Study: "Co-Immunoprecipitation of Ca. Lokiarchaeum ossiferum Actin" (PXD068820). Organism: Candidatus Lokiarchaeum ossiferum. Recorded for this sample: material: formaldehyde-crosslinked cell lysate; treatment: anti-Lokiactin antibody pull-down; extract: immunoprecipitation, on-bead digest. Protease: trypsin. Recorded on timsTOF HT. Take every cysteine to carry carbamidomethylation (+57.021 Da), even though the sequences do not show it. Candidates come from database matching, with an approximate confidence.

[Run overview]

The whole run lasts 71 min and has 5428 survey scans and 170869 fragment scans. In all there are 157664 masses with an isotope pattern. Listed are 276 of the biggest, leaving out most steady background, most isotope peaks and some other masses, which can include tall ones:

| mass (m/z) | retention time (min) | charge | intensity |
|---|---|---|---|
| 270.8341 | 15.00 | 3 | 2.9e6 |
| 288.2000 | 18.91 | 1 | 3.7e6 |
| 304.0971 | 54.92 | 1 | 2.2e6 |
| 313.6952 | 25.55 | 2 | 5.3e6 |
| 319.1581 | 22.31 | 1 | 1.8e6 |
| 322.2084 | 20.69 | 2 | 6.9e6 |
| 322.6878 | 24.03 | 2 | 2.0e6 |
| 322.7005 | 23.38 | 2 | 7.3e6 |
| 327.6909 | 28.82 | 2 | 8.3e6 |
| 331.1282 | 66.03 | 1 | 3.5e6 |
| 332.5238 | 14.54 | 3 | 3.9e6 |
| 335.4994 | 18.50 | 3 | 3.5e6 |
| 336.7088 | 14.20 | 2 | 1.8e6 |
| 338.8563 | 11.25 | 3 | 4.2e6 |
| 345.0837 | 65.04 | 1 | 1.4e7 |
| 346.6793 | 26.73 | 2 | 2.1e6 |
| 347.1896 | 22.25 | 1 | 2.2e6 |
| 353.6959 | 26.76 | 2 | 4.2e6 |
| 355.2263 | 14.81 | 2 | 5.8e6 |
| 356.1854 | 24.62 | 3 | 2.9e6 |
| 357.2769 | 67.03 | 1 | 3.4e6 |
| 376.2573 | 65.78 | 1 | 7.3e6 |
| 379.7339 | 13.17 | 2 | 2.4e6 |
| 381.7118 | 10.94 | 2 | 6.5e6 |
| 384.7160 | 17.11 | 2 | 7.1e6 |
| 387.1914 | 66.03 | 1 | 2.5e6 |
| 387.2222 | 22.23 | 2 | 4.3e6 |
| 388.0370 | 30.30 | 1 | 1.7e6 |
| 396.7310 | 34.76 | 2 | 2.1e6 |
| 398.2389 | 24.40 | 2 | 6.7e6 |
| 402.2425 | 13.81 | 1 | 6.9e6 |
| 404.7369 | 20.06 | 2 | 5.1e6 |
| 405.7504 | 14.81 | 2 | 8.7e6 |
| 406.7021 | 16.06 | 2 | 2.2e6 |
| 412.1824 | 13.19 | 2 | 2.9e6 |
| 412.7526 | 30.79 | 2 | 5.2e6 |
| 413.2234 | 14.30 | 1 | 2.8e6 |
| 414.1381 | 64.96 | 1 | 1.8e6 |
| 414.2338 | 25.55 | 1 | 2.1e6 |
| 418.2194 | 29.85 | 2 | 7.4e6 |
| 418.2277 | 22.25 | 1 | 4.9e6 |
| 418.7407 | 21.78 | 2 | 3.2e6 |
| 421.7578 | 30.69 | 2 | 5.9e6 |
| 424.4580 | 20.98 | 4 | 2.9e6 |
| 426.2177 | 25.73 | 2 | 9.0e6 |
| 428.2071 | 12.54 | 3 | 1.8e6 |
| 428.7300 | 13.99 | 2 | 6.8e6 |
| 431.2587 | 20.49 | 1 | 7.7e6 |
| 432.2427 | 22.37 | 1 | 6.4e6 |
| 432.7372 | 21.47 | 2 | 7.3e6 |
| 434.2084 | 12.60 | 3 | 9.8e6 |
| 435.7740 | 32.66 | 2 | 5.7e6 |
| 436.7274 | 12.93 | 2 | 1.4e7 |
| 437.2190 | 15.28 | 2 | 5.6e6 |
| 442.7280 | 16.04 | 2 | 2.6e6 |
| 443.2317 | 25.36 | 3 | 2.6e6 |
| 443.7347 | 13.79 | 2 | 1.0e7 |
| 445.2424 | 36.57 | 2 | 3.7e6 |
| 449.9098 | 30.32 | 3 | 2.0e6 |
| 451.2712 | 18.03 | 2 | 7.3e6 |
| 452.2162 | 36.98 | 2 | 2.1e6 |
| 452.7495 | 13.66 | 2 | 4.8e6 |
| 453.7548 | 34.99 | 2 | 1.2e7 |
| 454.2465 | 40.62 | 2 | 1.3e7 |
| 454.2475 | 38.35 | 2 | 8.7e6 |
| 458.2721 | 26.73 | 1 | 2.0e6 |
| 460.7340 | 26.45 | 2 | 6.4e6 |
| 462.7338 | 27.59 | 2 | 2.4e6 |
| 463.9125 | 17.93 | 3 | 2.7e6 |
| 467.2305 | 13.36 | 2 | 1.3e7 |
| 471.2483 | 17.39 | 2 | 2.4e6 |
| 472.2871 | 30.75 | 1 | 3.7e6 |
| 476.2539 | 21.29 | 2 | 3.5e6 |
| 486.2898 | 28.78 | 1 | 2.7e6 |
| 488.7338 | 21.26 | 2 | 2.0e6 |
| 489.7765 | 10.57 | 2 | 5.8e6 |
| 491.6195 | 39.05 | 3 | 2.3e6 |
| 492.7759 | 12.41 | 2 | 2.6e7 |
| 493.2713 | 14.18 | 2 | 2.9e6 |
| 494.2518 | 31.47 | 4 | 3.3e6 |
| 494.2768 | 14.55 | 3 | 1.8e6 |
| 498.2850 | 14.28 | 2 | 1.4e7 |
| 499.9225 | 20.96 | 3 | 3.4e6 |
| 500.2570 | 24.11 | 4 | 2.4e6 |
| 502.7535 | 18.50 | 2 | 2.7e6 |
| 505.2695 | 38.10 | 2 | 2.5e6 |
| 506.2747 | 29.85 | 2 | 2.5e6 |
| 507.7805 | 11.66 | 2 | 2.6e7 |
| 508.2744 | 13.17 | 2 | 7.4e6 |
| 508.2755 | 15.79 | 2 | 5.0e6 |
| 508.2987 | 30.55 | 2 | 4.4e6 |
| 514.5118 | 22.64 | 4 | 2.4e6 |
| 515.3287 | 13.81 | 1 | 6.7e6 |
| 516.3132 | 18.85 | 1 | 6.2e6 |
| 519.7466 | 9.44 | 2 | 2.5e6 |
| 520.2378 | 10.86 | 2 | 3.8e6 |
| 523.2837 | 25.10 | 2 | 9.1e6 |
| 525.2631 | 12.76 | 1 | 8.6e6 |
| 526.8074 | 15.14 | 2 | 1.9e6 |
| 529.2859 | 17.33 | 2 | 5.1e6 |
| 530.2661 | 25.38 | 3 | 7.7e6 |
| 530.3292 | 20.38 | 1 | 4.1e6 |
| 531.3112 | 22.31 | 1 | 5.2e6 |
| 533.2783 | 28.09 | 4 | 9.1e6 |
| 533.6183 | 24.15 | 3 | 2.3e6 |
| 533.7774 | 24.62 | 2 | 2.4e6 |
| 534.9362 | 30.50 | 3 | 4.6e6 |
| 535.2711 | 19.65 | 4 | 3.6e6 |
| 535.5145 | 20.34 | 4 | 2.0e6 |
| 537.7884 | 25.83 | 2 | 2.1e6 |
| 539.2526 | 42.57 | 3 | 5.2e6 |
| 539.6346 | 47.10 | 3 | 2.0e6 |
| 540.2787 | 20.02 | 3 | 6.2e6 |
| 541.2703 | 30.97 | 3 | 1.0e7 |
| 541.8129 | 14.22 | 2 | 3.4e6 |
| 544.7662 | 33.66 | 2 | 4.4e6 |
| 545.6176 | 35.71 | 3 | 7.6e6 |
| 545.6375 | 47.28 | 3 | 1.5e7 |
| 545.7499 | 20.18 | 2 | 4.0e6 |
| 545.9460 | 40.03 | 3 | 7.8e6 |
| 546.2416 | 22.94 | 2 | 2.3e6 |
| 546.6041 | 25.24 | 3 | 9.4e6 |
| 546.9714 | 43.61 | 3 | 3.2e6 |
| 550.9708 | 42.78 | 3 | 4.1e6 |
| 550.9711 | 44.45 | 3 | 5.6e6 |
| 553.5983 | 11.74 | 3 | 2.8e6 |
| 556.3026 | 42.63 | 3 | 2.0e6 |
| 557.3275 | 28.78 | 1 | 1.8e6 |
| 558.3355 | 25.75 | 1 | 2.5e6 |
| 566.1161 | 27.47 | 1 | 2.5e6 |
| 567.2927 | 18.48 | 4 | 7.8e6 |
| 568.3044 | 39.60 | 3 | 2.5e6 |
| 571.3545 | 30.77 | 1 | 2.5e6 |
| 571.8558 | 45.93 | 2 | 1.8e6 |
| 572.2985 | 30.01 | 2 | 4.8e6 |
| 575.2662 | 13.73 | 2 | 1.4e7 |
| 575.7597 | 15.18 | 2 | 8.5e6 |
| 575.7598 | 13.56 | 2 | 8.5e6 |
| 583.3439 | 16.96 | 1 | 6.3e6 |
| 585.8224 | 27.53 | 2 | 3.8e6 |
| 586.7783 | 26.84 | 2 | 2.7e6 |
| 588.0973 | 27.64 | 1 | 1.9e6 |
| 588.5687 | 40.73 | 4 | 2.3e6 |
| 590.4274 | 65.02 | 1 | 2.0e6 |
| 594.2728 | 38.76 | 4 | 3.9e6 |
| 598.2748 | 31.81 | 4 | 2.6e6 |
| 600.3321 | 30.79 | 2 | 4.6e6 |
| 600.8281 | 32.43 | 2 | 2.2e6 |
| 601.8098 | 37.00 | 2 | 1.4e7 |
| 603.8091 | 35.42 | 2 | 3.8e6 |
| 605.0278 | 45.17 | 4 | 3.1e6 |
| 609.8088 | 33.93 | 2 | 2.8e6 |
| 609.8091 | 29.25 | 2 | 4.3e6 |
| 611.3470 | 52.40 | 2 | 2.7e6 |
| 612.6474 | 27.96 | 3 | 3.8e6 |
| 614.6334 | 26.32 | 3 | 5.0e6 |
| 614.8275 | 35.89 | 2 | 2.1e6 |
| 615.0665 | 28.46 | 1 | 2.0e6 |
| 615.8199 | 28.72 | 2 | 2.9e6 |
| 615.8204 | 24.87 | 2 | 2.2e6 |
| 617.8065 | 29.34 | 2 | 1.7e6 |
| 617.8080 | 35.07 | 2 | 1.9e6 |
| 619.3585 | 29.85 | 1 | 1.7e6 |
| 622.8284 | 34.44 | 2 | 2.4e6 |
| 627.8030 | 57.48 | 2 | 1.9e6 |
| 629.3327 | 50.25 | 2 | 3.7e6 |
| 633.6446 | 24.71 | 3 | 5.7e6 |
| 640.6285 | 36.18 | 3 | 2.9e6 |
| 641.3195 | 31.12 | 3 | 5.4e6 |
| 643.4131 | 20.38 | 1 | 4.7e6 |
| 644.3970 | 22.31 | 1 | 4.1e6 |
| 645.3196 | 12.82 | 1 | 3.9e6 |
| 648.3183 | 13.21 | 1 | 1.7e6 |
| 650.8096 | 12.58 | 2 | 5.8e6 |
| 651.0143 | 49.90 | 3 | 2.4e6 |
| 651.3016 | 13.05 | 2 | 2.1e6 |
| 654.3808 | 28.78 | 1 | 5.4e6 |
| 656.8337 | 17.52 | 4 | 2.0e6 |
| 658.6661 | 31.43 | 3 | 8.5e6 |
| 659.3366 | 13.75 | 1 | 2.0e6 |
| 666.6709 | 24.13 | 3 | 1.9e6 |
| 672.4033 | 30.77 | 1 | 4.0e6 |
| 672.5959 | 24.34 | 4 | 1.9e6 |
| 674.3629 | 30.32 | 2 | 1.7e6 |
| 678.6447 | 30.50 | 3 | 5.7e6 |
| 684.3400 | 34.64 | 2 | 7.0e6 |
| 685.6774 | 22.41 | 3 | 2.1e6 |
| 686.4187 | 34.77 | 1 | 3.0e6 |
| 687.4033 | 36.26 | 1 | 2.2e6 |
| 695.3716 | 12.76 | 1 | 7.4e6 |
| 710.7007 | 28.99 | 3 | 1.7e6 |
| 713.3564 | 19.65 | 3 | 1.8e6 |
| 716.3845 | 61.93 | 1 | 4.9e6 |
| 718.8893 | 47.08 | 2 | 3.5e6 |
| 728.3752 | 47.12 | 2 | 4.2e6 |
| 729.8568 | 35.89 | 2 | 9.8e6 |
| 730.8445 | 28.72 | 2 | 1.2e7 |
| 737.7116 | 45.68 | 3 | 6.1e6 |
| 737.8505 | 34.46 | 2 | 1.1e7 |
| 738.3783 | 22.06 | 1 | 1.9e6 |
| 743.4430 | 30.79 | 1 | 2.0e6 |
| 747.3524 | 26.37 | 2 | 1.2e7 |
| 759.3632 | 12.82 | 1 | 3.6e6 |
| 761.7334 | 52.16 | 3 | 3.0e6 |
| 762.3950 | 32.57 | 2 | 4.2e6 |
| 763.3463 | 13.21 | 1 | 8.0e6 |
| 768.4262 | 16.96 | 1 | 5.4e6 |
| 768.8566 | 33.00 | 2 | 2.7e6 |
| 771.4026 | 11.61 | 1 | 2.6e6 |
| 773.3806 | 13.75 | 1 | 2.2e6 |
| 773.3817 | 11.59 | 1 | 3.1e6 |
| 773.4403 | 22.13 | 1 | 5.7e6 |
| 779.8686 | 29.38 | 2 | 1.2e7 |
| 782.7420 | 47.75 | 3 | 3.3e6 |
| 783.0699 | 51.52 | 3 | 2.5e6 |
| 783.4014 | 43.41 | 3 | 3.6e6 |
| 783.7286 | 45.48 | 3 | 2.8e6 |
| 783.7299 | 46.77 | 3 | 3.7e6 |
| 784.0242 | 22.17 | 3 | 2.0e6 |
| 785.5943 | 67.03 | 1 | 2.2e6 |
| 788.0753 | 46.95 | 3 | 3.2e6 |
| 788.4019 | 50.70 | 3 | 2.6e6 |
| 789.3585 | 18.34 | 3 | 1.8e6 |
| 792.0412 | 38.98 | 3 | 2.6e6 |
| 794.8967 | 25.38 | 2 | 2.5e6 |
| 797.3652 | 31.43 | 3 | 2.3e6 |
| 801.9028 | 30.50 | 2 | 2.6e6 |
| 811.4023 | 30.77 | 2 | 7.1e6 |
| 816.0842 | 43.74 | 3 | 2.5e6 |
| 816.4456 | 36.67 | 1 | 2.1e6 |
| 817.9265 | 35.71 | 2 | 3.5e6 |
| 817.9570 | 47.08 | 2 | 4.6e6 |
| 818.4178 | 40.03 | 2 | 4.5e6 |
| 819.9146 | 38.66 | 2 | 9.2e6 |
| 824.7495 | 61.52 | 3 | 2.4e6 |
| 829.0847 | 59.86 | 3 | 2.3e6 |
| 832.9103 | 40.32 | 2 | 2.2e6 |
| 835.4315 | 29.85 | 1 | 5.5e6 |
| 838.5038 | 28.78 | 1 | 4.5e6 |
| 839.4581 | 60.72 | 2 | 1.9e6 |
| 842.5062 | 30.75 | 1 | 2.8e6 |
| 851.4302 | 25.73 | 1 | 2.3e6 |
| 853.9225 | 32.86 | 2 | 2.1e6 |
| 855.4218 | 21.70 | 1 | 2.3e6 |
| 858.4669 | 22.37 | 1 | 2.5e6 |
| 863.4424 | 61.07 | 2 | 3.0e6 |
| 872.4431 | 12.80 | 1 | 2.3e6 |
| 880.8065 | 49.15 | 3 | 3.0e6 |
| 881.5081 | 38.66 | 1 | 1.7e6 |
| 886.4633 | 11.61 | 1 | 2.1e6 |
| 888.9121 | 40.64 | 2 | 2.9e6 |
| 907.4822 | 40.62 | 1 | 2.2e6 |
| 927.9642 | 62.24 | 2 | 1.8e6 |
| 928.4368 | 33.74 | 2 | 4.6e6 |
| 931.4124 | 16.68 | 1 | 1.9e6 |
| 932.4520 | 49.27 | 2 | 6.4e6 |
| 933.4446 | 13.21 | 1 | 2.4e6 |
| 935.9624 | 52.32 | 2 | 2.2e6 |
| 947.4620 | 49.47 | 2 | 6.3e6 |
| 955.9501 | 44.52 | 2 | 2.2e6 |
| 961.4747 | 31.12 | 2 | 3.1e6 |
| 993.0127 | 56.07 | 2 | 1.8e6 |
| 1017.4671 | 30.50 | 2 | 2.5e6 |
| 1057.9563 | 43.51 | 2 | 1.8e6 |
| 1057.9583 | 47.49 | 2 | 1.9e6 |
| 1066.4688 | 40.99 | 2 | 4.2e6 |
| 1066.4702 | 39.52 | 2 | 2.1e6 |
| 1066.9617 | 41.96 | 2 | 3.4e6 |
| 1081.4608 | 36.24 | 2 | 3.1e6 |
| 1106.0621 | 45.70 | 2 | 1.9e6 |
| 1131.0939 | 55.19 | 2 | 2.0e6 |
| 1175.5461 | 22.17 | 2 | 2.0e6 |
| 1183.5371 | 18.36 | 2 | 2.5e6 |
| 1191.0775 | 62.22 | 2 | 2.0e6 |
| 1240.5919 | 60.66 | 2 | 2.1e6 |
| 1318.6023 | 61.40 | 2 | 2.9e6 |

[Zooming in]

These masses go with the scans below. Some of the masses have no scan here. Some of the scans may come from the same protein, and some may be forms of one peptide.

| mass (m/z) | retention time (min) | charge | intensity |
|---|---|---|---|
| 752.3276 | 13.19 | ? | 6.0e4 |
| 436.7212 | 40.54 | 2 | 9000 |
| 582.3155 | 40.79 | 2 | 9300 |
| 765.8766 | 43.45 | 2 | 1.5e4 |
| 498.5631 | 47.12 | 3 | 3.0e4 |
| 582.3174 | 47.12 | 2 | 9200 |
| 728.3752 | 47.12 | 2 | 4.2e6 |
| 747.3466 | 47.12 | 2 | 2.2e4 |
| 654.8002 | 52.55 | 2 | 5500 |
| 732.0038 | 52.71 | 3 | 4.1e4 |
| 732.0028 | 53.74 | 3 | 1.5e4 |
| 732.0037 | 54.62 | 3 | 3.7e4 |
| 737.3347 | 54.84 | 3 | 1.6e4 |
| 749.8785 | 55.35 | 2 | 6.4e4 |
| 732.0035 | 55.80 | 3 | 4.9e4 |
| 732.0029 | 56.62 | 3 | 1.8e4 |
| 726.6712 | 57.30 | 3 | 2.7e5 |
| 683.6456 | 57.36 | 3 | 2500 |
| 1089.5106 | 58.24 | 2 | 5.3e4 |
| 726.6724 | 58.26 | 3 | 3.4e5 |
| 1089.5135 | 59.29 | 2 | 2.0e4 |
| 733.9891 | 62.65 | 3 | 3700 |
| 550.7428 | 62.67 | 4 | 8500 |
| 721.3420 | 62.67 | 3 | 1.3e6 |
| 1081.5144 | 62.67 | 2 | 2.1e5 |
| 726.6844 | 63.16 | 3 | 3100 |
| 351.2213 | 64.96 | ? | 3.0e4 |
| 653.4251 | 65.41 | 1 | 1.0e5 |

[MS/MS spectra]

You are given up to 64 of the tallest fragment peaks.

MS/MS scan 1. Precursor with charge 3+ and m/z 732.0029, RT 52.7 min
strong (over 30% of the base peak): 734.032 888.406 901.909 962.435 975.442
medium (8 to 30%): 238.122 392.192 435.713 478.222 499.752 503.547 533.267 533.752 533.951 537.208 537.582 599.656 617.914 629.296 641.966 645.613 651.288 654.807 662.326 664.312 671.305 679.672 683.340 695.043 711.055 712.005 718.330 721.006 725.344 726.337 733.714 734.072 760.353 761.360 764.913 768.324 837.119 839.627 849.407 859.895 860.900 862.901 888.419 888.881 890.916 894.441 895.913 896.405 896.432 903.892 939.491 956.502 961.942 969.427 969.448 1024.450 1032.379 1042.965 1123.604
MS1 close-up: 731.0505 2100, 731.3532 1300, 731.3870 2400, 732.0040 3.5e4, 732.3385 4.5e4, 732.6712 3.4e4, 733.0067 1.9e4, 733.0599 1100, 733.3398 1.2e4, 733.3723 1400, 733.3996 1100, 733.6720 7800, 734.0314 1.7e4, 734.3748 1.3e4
Annotated peaks: none made
Hits: not identified

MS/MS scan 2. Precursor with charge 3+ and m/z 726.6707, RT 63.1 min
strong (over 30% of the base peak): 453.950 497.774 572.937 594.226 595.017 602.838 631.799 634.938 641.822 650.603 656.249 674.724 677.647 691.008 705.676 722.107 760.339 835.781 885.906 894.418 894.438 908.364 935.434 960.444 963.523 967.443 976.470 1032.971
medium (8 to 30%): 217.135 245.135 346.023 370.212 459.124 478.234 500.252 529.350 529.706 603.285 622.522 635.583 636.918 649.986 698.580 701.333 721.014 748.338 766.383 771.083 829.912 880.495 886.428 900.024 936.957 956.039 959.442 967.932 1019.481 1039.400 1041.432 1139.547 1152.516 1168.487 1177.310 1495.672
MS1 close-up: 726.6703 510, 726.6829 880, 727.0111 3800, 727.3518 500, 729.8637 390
Annotated peaks: none made
Hits: not identified

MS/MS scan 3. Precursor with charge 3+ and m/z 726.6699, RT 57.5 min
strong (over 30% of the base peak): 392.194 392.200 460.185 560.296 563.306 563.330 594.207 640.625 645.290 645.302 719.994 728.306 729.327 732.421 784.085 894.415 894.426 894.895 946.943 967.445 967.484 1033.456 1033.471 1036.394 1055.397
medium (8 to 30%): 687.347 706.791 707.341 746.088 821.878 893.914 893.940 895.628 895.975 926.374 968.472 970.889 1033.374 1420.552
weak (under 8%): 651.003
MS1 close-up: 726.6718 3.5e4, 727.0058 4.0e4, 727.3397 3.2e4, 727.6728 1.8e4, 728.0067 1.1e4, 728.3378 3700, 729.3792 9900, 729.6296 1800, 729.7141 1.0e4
Annotated peaks:
- b3, 392.200
- y16+++, 645.302
- y15++, 893.914
- y15++ iso1, 894.415
- y7, 926.374
- y16++, 967.445
Hits: {"LMFPVEHGVIEDWM(ox)AMEK": "outside chance", "LMFPVEHGVIEDWMAM(ox)EK": "outside chance"}
From: Actin, cytoplasmic 2 (NEF87_003313, A0ABY6HUK8), if the peptide is right

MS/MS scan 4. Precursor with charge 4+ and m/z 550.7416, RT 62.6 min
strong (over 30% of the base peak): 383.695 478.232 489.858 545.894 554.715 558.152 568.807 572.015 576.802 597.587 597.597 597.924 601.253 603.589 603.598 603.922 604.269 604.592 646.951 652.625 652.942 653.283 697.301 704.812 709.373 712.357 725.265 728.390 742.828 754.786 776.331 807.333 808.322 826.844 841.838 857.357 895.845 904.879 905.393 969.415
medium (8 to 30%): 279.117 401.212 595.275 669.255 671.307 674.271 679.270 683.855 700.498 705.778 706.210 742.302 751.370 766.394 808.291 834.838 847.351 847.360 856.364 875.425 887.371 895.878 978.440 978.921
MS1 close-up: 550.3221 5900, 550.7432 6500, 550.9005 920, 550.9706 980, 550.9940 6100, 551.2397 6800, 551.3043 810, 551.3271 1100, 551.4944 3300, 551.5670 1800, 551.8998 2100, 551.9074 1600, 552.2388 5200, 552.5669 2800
Annotated peaks: none made
Hits: unassigned

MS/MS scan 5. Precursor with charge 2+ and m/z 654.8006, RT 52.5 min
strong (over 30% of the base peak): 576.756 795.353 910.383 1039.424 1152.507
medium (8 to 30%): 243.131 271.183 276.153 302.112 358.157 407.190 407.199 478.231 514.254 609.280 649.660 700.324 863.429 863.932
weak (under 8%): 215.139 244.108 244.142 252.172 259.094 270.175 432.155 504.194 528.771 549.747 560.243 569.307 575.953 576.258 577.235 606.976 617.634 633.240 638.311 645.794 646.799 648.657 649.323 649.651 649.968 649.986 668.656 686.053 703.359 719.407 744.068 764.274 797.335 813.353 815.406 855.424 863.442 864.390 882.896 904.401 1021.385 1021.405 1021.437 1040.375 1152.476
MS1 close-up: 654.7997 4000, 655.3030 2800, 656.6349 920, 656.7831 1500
Annotated peaks:
- b3-H2O, 252.172
- y2, 276.153
- int. DW, 302.112
- y3, 407.199
- y4, 478.231
- int. DWMA, 504.194
- b5, 514.254
- y9++, 576.756
- y5, 609.280
- prec-H2O++, 645.794
- b6, 700.324
- y6, 795.353
- b7-H2O, 813.353
- y7, 910.383
- y8-H2O, 1021.405
- y8, 1039.424
- y9, 1152.507
Hits: {"GVIEDWMAMEK": "secure"}
From: Actin, cytoplasmic 2 (NEF87_003313, A0ABY6HUK8)

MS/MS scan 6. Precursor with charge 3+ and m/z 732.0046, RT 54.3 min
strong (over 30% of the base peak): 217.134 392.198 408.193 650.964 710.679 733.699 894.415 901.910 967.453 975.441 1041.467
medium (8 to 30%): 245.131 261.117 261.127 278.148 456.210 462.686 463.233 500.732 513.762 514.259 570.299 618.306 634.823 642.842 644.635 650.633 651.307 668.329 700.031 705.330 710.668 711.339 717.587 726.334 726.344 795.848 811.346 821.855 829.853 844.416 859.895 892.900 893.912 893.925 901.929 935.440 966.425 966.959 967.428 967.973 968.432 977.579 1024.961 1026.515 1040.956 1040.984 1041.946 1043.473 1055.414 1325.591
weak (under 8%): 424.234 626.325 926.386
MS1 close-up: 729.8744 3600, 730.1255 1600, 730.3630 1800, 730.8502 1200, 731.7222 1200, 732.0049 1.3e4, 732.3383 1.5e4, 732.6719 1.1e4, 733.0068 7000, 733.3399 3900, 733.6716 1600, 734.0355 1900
Annotated peaks:
- b2, 261.127
- b3, 408.193
- int. PVEH, 463.233
- b9++, 513.762
- b10++, 570.299
- b11++, 634.823
- prec-CH4SO+++, 710.679
- prec-NH3+++, 726.334
- y13++, 795.848
- y6, 811.346
- y15++, 893.912
- b15++, 894.415
- y7, 926.386
- y16++, 967.453
- b9, 1026.515
- y17++, 1040.956
- y17++ iso1, 1041.467
- y8, 1055.414
Hits: {"LM(ox)FPVEHGVIEDWM(ox)AMEK": "favoured", "LM(ox)FPVEHGVIEDWMAM(ox)EK": "outside chance"}
From: Actin, cytoplasmic 2 (NEF87_003313, A0ABY6HUK8)

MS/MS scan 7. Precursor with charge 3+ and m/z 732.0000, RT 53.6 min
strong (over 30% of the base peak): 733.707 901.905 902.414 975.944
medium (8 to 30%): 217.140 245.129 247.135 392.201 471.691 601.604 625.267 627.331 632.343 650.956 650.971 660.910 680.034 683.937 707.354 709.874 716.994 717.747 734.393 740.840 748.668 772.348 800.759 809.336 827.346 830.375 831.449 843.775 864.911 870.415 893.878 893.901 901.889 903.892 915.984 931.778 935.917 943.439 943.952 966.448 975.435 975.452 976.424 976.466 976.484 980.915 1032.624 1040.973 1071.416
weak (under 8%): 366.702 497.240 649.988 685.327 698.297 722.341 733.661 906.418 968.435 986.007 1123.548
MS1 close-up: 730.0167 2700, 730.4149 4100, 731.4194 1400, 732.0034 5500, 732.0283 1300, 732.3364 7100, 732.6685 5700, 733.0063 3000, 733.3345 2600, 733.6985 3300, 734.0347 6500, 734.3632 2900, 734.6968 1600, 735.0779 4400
Annotated peaks:
- a2, 217.140
- b2, 245.129
- b3, 392.201
- y7++, 471.691
- y15+++, 601.604
- y5, 625.267
- y6-H2O, 809.336
- y6, 827.346
- y15++, 901.905
- y15++ iso1, 902.414
- y16-CH4SO++, 943.439
- y16-H2O++, 966.448
- y16++, 975.435
- y17++, 1040.973
- y8, 1071.416
Hits: {"LMFPVEHGVIEDW(ox)MAM(ox)EK": "outside chance", "LMFPVEHGVIEDW(ox)M(ox)AMEK": "outside chance"}
From: Actin, cytoplasmic 2 (NEF87_003313, A0ABY6HUK8), if the peptide is right

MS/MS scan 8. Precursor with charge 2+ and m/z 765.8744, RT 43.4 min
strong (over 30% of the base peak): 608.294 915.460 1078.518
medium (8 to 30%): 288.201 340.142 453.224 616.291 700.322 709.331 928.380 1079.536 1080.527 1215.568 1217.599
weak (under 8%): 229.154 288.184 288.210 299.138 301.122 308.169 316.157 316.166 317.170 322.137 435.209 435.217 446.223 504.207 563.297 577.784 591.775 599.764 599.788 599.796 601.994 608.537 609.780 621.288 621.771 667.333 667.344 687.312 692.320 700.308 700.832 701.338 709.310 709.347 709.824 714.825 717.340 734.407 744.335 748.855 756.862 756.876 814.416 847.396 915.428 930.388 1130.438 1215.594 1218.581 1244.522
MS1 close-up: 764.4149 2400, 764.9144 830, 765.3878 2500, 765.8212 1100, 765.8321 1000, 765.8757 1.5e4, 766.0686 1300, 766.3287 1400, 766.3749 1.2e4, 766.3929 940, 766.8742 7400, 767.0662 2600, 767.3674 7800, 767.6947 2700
Annotated peaks:
- y2, 288.201
- b2, 316.166
- int. W(ox)H, 340.142
- b3-H2O, 435.217
- b3, 453.224
- y9-NH3++, 599.788
- y9++, 608.294
- b4, 616.291
- y5, 667.344
- y10-H2O++, 700.322
- y10++, 709.331
- b5, 717.340
- prec-H2O++, 756.862
- y6, 814.416
- y7, 915.460
- y8, 1078.518
- y9, 1215.568
Hits: {"IW(ox)HYTFYTDLR": "favoured"}
From: Actin, cytoplasmic 2 (NEF87_003313, A0ABY6HUK8), if the peptide is right

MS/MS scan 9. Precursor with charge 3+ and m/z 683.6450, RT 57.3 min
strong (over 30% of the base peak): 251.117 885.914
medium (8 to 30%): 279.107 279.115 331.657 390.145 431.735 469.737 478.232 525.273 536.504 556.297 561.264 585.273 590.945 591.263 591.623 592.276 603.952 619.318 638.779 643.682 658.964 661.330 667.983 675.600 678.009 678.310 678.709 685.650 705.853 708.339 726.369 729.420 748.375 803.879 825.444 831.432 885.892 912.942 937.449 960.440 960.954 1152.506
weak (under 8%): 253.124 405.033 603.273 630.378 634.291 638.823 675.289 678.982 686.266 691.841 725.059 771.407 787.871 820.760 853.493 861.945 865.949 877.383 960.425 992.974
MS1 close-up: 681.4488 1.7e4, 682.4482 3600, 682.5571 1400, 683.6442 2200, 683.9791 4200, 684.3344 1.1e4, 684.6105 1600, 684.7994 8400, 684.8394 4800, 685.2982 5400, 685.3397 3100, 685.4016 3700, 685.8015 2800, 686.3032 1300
Annotated peaks:
- a2, 251.117
- b2, 279.115
- y4, 478.232
- y15+++, 590.945
- y5-H2O, 591.263
- int. PVEHGV, 619.318
- y15-NH3++, 877.383
- y15++, 885.914
- y9, 1152.506
Hits: {"MFPVEHGVIEDWMAMEK": "outside chance"}
From: Actin, cytoplasmic 2 (NEF87_003313, A0ABY6HUK8), if the peptide is right

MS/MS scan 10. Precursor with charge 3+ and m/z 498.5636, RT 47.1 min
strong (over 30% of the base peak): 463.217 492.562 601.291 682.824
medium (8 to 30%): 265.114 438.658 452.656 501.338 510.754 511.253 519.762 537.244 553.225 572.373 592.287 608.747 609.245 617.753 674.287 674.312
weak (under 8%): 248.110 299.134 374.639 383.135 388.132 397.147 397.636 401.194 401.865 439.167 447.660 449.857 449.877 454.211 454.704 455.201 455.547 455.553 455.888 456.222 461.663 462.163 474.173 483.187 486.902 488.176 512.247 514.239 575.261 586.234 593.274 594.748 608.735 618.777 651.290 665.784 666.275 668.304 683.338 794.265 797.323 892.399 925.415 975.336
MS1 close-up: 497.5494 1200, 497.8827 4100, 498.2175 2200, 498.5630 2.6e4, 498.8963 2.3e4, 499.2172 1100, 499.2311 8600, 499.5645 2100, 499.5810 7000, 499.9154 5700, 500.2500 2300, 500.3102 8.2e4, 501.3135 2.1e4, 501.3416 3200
Annotated peaks:
- a2, 265.114
- y10+++, 401.194
- y8-H2O++, 454.211
- y8-NH3++, 454.704
- y11+++, 455.553
- y11+++ iso1, 455.888
- y11+++ iso2, 456.222
- y8++, 463.217
- prec-H2O+++, 492.562
- y4, 501.338
- y9-H2O++, 510.754
- y9-NH3++, 511.253
- y9++, 519.762
- y5, 572.373
- y10-H2O++, 592.287
- y10++, 601.291
- y11-NH3++, 674.312
- y11++, 682.824
- y8, 925.415
- b8-H2O, 975.336
Hits: {"EYYIGEEALQLK with a calcium ion in place of two protons (+37.947 Da) (unlocalised)": "probable"}
From: Actin, cytoplasmic 2 (NEF87_003313, A0ABY6HUK8)

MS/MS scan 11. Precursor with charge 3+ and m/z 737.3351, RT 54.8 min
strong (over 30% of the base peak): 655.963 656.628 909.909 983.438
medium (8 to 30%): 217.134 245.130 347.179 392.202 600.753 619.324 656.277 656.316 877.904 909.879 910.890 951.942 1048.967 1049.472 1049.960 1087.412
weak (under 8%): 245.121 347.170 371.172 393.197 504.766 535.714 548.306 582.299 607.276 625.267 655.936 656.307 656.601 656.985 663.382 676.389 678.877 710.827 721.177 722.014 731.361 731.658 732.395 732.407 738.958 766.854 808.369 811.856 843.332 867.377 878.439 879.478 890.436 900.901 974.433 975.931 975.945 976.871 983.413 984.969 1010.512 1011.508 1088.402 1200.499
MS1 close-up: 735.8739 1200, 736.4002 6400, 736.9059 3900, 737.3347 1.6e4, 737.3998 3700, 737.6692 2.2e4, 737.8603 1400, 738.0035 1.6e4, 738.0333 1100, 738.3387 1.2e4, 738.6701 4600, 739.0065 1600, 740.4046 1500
Annotated peaks:
- a2, 217.134
- b2, 245.130
- b3, 392.202
- y9++, 600.753
- int. PVEHGV, 619.324
- y5, 625.267
- y16+++, 655.963
- prec-NH3+++, 731.658
- y13++, 811.856
- y6, 843.332
- y15-CH4SO++, 877.904
- y15-H2O++, 900.901
- y15++, 909.909
- y16-H2O++, 974.433
- y16++, 983.438
- b9, 1010.512
- b9 iso1, 1011.508
- y17++, 1048.967
- y17++ iso1, 1049.472
- y8, 1087.412
- y9, 1200.499
Hits: {"LMFPVEHGVIEDW(diox)MAM(ox)EK": "outside chance", "LMFPVEHGVIEDW(diox)M(ox)AMEK": "outside chance"}
From: Actin, cytoplasmic 2 (NEF87_003313, A0ABY6HUK8), if the peptide is right

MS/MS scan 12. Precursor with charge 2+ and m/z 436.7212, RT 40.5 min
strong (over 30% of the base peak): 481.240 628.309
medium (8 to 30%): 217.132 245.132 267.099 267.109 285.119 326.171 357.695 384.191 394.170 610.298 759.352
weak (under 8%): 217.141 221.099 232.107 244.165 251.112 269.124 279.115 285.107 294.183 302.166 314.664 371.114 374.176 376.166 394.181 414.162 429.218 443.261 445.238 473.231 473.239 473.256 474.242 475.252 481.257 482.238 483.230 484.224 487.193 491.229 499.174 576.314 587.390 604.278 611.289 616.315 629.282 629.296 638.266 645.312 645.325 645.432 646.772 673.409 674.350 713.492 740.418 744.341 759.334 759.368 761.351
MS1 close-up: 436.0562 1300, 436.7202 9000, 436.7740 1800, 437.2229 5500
Annotated peaks:
- a2, 217.141
- b2, 245.132
- y2-H2O, 267.109
- int. MF, 279.115
- y2, 285.119
- y5++, 314.664
- int. PVE, 326.171
- y3, 384.191
- int. FPVE, 473.239
- y4, 481.240
- y5-H2O, 610.298
- y5, 628.309
- y6, 759.352
Hits: {"LMFPVEH": "secure"}
From: Actin, cytoplasmic 2 (NEF87_003313, A0ABY6HUK8)

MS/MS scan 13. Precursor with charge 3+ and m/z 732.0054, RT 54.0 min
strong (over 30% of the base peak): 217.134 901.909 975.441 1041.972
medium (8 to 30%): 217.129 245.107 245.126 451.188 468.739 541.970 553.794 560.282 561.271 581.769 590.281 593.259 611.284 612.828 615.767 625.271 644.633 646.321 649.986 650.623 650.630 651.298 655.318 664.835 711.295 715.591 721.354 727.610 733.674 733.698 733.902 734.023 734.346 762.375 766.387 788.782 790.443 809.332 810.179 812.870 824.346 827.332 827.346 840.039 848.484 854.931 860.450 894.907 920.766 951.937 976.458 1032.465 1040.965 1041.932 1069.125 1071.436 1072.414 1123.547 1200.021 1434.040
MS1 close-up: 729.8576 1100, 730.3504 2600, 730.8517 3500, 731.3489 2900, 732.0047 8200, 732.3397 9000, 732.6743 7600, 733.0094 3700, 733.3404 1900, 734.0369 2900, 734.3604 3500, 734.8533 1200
Annotated peaks:
- a2, 217.134
- y5-CH4SO, 561.271
- y5, 625.271
- y16+++, 650.630
- y6-H2O, 809.332
- y6, 827.346
- y15++, 901.909
- y16++, 975.441
- y17++, 1040.965
Hits: {"LMFPVEHGVIEDW(ox)MAM(ox)EK": "outside chance", "LMFPVEHGVIEDW(ox)M(ox)AMEK": "outside chance"}
From: Actin, cytoplasmic 2 (NEF87_003313, A0ABY6HUK8), if the peptide is right

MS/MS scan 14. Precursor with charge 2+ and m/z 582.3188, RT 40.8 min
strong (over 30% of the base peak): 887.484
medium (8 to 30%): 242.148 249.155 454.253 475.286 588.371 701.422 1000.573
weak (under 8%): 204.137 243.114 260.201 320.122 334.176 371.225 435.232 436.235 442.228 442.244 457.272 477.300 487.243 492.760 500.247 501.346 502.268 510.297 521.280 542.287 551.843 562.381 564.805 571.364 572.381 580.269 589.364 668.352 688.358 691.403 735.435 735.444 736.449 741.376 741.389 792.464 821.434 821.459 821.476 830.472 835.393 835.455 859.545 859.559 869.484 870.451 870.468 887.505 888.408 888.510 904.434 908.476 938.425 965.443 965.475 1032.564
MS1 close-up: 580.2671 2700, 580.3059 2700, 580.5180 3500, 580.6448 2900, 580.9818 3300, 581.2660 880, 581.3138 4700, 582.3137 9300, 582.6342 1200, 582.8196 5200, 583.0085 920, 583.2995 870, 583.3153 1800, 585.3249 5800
Annotated peaks:
- a2, 249.155
- y2, 260.201
- b3, 334.176
- y3-NH3, 371.225
- y8-H2O++, 435.232
- y4, 501.346
- y5, 572.381
- y6, 701.422
- y7, 830.472
- y8-H2O, 869.484
- y8-NH3, 870.451
- y8, 887.484
- b8, 904.434
- y9, 1000.573
Hits: {"YIGEEALQLK": "secure"}
From: Actin, cytoplasmic 2 (NEF87_003313, A0ABY6HUK8)

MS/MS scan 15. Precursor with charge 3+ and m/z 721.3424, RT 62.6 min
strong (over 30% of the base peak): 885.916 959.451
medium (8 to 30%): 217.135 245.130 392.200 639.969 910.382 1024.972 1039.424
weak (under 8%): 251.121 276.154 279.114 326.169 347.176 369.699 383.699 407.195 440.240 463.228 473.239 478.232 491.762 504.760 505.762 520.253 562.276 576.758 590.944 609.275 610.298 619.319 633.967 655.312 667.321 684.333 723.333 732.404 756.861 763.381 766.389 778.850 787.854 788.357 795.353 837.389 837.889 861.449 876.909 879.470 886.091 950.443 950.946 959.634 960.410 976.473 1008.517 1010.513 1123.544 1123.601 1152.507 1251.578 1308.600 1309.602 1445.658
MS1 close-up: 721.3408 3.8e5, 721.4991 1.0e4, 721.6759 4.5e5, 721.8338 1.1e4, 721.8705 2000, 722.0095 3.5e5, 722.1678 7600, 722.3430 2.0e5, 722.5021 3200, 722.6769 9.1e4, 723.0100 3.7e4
Against scan 5, this peptide measures about 853.42 Da heavier. Shared peaks include that scan's y3, y4, y5, y6, y7, y8, y9 and y9++.
Annotated peaks:
- a2, 217.135
- b2, 245.130
- int. MF-CO, 251.121
- y2, 276.154
- int. MF, 279.114
- int. PVE, 326.169
- b3, 392.200
- y3, 407.195
- int. PVEH, 463.228
- int. FPVE, 473.239
- y4, 478.232
- b9++, 505.762
- int. PVEHG, 520.253
- y9++, 576.758
- y15+++, 590.944
- y5, 609.275
- int. PVEHGV, 619.319
- y16+++, 639.969
- b12++, 684.333
- y12++, 723.333
- y13-H2O++, 778.850
- y13++, 787.854
- y13++ iso1, 788.357
- y6, 795.353
- y14++, 837.389
- y14++ iso1, 837.889
- y15-H2O++, 876.909
- y15++, 885.916
- y7, 910.382
- y16-H2O++, 950.443
- y16-H2O++ iso1, 950.946
- y16++, 959.451
- b9, 1010.513
- y17++, 1024.972
- y8, 1039.424
- b10, 1123.601
- y9, 1152.507
- y10, 1251.578
- y11, 1308.600
- y11 iso1, 1309.602
- y12, 1445.658
Hits: {"LMFPVEHGVIEDWMAMEK": "secure"}
From: Actin, cytoplasmic 2 (NEF87_003313, A0ABY6HUK8)

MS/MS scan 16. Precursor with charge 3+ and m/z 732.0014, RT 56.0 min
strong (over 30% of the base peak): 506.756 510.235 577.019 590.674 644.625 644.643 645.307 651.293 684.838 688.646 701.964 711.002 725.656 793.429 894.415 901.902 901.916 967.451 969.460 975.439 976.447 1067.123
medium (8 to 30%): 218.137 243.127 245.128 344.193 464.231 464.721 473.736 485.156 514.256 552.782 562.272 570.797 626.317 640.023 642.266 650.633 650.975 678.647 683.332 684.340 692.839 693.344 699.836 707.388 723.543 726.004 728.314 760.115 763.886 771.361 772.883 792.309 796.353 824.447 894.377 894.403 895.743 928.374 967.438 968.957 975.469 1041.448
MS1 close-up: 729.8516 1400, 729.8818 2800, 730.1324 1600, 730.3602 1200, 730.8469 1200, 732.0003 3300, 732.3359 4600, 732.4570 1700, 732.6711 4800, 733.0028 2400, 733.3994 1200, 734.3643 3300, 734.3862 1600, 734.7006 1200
Annotated peaks: none made
Hits: unidentified

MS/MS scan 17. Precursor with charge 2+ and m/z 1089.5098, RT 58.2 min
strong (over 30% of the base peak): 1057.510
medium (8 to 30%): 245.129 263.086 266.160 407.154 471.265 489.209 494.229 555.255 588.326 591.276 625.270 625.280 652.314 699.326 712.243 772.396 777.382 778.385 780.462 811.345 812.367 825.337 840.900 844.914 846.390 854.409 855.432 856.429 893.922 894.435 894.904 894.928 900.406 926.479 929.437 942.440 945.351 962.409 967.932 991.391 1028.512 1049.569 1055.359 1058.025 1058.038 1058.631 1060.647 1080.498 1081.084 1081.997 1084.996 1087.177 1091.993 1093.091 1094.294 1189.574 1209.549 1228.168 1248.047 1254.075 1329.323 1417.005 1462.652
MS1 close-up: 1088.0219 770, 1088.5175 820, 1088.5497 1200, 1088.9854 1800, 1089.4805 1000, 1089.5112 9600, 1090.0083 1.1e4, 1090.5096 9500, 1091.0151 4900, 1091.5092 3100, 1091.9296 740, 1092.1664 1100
Compared with scan 15, this peptide measures about 16.00 Da heavier. Shared peaks include scan 15's b2. Shifted by that mass, divided by the ion's charge: that scan's y4 to 494.229, y5 to 625.270, y6 to 811.345, y15++ to 893.922.
Annotated peaks:
- b2, 245.129
- y4, 494.229
- b5, 588.326
- y5, 625.270
- y10-H2O++, 625.280
- b13++, 777.382
- y6, 811.345
- b7, 854.409
- y15++, 893.922
- prec-CH4SO++, 1057.510
- prec-H2O++, 1080.498
Hits: {"LMFPVEHGVIEDWMAM(ox)EK": "probable"}
From: Actin, cytoplasmic 2 (NEF87_003313, A0ABY6HUK8)

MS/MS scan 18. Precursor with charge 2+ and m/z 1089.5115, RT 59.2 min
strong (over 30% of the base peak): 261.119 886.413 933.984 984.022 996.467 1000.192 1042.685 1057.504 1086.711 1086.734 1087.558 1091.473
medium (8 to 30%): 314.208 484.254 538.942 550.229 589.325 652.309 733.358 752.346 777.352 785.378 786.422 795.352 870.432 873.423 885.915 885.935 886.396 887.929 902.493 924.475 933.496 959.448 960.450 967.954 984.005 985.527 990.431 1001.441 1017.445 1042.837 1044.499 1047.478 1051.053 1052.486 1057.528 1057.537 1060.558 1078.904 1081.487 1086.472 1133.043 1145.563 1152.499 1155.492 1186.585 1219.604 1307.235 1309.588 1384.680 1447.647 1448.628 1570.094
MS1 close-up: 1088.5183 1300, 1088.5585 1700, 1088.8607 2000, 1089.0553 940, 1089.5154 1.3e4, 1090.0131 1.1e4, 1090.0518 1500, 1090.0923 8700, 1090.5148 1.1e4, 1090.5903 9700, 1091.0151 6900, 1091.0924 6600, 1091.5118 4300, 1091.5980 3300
Relative to scan 15, the neutral mass is about 16.00 Da heavier. Recurring here: scan 15's y6, y9, y15++ and y16++.
Annotated peaks:
- b6, 733.358
- y6-H2O, 777.352
- b13++, 785.378
- y6, 795.352
- y15++, 885.915
- b15++, 886.413
- y16++, 959.448
- prec-CH4SO++, 1057.504
- y9, 1152.499
Hits: {"LM(ox)FPVEHGVIEDWMAMEK": "probable"}
From: Actin, cytoplasmic 2 (NEF87_003313, A0ABY6HUK8)

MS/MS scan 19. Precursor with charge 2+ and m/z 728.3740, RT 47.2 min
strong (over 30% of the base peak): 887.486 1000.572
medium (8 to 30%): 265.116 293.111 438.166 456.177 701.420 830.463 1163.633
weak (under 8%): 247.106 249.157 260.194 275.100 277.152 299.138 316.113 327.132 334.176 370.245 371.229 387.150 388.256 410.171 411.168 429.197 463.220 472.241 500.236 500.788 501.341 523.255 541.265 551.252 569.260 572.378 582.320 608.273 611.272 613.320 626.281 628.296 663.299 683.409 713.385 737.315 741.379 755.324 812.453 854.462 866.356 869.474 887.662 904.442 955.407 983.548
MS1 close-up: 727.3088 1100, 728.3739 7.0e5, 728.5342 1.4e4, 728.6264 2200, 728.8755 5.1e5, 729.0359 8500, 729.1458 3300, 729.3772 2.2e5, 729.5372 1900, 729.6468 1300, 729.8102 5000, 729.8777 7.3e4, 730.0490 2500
Compared with scan 10, this peptide measures about 37.94 Da lighter. The peaks in common include that scan's y4 and y5. Shifted by that mass, divided by the ion's charge: that scan's y8 to 887.486, y9++ to 500.788, y10++ to 582.320.
Annotated peaks:
- y2, 260.194
- a2, 265.116
- b2-H2O, 275.100
- b2, 293.111
- int. YY-CO, 299.138
- int. GEE, 316.113
- int. YY, 327.132
- int. YIG, 334.176
- y3-H2O, 370.245
- y3-NH3, 371.229
- int. GEEA, 387.150
- y3, 388.256
- int. IGEE, 429.197
- b3-H2O, 438.166
- b3, 456.177
- int. YIGE, 463.220
- y9++, 500.788
- y4, 501.341
- a4, 541.265
- b4-H2O, 551.252
- b4, 569.260
- y5, 572.378
- y10++, 582.320
- b5-H2O, 608.273
- b5, 626.281
- y6-H2O, 683.409
- y6, 701.420
- b6-H2O, 737.315
- b6, 755.324
- y7-H2O, 812.453
- y7, 830.463
- b7-H2O, 866.356
- y8-H2O, 869.474
- y8, 887.486
- b8, 955.407
- y9-NH3, 983.548
- y9, 1000.572
- y10, 1163.633
Hits: {"EYYIGEEALQLK": "secure"}
From: Actin, cytoplasmic 2 (NEF87_003313, A0ABY6HUK8)

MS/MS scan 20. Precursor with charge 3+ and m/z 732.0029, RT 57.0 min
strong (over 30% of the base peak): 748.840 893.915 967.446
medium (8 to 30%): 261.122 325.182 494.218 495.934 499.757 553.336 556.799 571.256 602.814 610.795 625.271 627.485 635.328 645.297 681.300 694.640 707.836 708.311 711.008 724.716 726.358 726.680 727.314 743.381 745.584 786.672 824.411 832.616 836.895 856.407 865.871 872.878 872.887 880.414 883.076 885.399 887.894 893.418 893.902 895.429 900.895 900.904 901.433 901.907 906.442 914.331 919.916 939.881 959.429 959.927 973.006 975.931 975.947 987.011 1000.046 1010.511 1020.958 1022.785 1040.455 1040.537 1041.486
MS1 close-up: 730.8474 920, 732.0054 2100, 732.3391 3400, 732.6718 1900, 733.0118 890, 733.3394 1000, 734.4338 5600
Annotated peaks:
- b2, 261.122
- y4, 494.218
- y5, 625.271
- y16+++, 645.297
- y15-NH3++, 885.399
- y15++, 893.915
- b16++, 959.927
- y16++, 967.446
Hits: {"LM(ox)FPVEHGVIEDWMAM(ox)EK": "outside chance", "LM(ox)FPVEHGVIEDWM(ox)AMEK": "outside chance"}
From: Actin, cytoplasmic 2 (NEF87_003313, A0ABY6HUK8), if the peptide is right

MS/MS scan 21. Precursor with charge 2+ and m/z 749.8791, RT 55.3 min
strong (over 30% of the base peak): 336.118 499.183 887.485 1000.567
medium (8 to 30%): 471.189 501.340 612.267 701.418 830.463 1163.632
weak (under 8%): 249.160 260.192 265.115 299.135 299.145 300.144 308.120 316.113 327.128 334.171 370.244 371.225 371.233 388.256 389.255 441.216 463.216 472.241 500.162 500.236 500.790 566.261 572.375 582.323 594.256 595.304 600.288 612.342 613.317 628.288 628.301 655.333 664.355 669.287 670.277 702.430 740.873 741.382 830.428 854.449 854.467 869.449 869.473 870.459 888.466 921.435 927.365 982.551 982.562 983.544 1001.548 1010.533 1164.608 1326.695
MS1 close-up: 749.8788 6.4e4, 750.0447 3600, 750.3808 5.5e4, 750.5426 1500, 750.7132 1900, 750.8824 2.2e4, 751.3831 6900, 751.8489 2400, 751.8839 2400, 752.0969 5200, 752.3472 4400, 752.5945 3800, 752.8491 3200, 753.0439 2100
Against scan 19, this peptide measures about 43.01 Da heavier. The peaks in common include that scan's y5, y6, y7, y8, y9, y9++, y10 and y10++. Shifted by that mass: that scan's b2 to 336.118, b3 to 499.183, b4 to 612.267, b5 to 669.287.
Annotated peaks:
- a2, 308.120
- int. GEE, 316.113
- b2, 336.118
- y3-H2O, 370.244
- y3-NH3, 371.233
- y3, 388.256
- int. YIGE, 463.216
- a3, 471.189
- b3, 499.183
- y9++, 500.790
- y4, 501.340
- y5, 572.375
- y10++, 582.323
- b4-H2O, 594.256
- b4, 612.267
- y11-NH3++, 655.333
- b5, 669.287
- y6, 701.418
- prec-H2O++, 740.873
- y7, 830.463
- y8-H2O, 869.473
- y8-NH3, 870.459
- y8, 887.485
- b7, 927.365
- y9-H2O, 982.562
- y9-NH3, 983.544
- y9, 1000.567
- y10, 1163.632
- y11, 1326.695
Hits: {"(carb)-EYYIGEEALQLK": "probable"}
From: Actin, cytoplasmic 2 (NEF87_003313, A0ABY6HUK8)

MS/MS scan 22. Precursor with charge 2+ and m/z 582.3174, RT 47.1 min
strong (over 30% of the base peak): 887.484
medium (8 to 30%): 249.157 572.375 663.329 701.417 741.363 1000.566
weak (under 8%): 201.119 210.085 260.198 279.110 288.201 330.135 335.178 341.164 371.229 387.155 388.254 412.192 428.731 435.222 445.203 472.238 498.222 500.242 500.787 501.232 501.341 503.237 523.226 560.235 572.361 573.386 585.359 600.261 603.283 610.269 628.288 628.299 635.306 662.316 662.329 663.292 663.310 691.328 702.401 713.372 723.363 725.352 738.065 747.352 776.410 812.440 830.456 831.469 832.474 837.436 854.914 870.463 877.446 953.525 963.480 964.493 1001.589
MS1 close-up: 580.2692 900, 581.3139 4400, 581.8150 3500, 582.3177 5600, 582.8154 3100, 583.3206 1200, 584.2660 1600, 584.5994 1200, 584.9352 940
The same precursor as scan 14, but 6 min later. Recurring here: that scan's y2, y4, y5, y6, y7, y8 and y9.
Annotated peaks:
- a2, 249.157
- y2, 260.198
- y3-NH3, 371.229
- y3, 388.254
- b4-H2O, 445.203
- y9++, 500.787
- y4, 501.341
- y5, 572.375
- a6, 635.306
- b6, 663.292
- y6, 701.417
- y7-H2O, 812.440
- y7, 830.456
- y8-NH3, 870.463
- y8, 887.484
- y9, 1000.566
Hits: {"YIGEEALQLK": "secure"}
From: Actin, cytoplasmic 2 (NEF87_003313, A0ABY6HUK8)

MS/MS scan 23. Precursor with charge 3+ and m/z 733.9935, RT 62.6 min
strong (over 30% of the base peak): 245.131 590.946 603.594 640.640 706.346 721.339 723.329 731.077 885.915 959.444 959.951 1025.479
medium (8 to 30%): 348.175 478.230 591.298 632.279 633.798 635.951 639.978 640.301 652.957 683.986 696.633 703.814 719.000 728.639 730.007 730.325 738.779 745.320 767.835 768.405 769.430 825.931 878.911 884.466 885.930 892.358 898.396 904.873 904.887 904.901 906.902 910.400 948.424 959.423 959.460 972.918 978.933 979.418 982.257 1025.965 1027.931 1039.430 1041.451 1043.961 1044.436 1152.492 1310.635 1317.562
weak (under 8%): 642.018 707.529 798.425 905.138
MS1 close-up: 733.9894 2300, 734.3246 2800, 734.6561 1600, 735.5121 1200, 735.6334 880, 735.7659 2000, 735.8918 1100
Annotated peaks:
- b2, 245.131
- y4, 478.230
- y15+++, 603.594
- y12++, 723.329
- b7, 892.358
- y15++, 904.887
- y8, 1039.430
- y17++, 1043.961
- y9, 1152.492
Hits: {"LMFPVEHGVIEDWMAMEK with a calcium ion in place of two protons (+37.947 Da) (unlocalised)": "uncertain"}
From: Actin, cytoplasmic 2 (NEF87_003313, A0ABY6HUK8), if the peptide is right

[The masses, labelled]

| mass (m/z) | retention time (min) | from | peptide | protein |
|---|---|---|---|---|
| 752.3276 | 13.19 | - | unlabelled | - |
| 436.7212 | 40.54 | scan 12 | LMFPVEH | Actin, cytoplasmic 2 (A0ABY6HUK8) |
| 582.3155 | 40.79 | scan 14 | YIGEEALQLK | Actin, cytoplasmic 2 (A0ABY6HUK8) |
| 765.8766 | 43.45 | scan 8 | IW(ox)HYTFYTDLR (uncertain) | Actin, cytoplasmic 2 (A0ABY6HUK8), if the peptide is right |
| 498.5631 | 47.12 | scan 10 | EYYIGEEALQLK with a calcium ion in place of two protons (+37.947 Da); the site is not settled | Actin, cytoplasmic 2 (A0ABY6HUK8) |
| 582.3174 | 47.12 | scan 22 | YIGEEALQLK | Actin, cytoplasmic 2 (A0ABY6HUK8) |
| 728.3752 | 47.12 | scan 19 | EYYIGEEALQLK | Actin, cytoplasmic 2 (A0ABY6HUK8) |
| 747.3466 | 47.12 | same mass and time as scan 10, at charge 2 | EYYIGEEALQLK plus a calcium ion in place of two protons (+37.947 Da), site not determined | Actin, cytoplasmic 2 (A0ABY6HUK8) |
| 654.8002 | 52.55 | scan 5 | GVIEDWMAMEK | Actin, cytoplasmic 2 (A0ABY6HUK8) |
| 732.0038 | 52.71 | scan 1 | unlabelled | - |
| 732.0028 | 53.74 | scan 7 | LMFPVEHGVIEDW(ox)MAM(ox)EK (only a guess) | Actin, cytoplasmic 2 (A0ABY6HUK8), if the peptide is right |
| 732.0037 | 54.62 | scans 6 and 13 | LM(ox)FPVEHGVIEDWM(ox)AMEK (site uncertain) | Actin, cytoplasmic 2 (A0ABY6HUK8) |
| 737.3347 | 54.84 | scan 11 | LMFPVEHGVIEDW(diox)MAM(ox)EK (only a guess) | Actin, cytoplasmic 2 (A0ABY6HUK8), if the peptide is right |
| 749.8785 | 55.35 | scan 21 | (carb)-EYYIGEEALQLK | Actin, cytoplasmic 2 (A0ABY6HUK8) |
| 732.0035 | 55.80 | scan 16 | unlabelled | - |
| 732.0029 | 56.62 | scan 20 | LM(ox)FPVEHGVIEDWMAM(ox)EK (only a guess) | Actin, cytoplasmic 2 (A0ABY6HUK8), if the peptide is right |
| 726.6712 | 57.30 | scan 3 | LMFPVEHGVIEDWM(ox)AMEK (only a guess) | Actin, cytoplasmic 2 (A0ABY6HUK8), if the peptide is right |
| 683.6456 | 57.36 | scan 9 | MFPVEHGVIEDWMAMEK (only a guess) | Actin, cytoplasmic 2 (A0ABY6HUK8), if the peptide is right |
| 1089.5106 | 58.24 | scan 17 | LMFPVEHGVIEDWMAM(ox)EK | Actin, cytoplasmic 2 (A0ABY6HUK8) |
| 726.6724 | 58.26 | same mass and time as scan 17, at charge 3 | LMFPVEHGVIEDWMAM(ox)EK | Actin, cytoplasmic 2 (A0ABY6HUK8) |
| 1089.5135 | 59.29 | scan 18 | LM(ox)FPVEHGVIEDWMAMEK | Actin, cytoplasmic 2 (A0ABY6HUK8) |
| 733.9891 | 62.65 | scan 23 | LMFPVEHGVIEDWMAMEK with a calcium ion in place of two protons (+37.947 Da); the site is not settled (only a guess) | Actin, cytoplasmic 2 (A0ABY6HUK8), if the peptide is right |
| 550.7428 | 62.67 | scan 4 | unlabelled | - |
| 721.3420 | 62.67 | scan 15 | LMFPVEHGVIEDWMAMEK | Actin, cytoplasmic 2 (A0ABY6HUK8) |
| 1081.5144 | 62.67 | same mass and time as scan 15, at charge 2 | LMFPVEHGVIEDWMAMEK | Actin, cytoplasmic 2 (A0ABY6HUK8) |
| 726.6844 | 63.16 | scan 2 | unlabelled | - |
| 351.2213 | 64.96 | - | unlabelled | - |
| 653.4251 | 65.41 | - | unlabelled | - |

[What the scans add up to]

- Scans 5, 6, 10, 12, 14, 15, 17, 18, 19, 21 and 22: 5 peptides of Actin, cytoplasmic 2 (NEF87_003313, A0ABY6HUK8). These scans cover residues 54-65 and 70-87 of its 377 residues. Scans 3, 7, 8, 9, 11, 13, 20 and 23 may belong here too.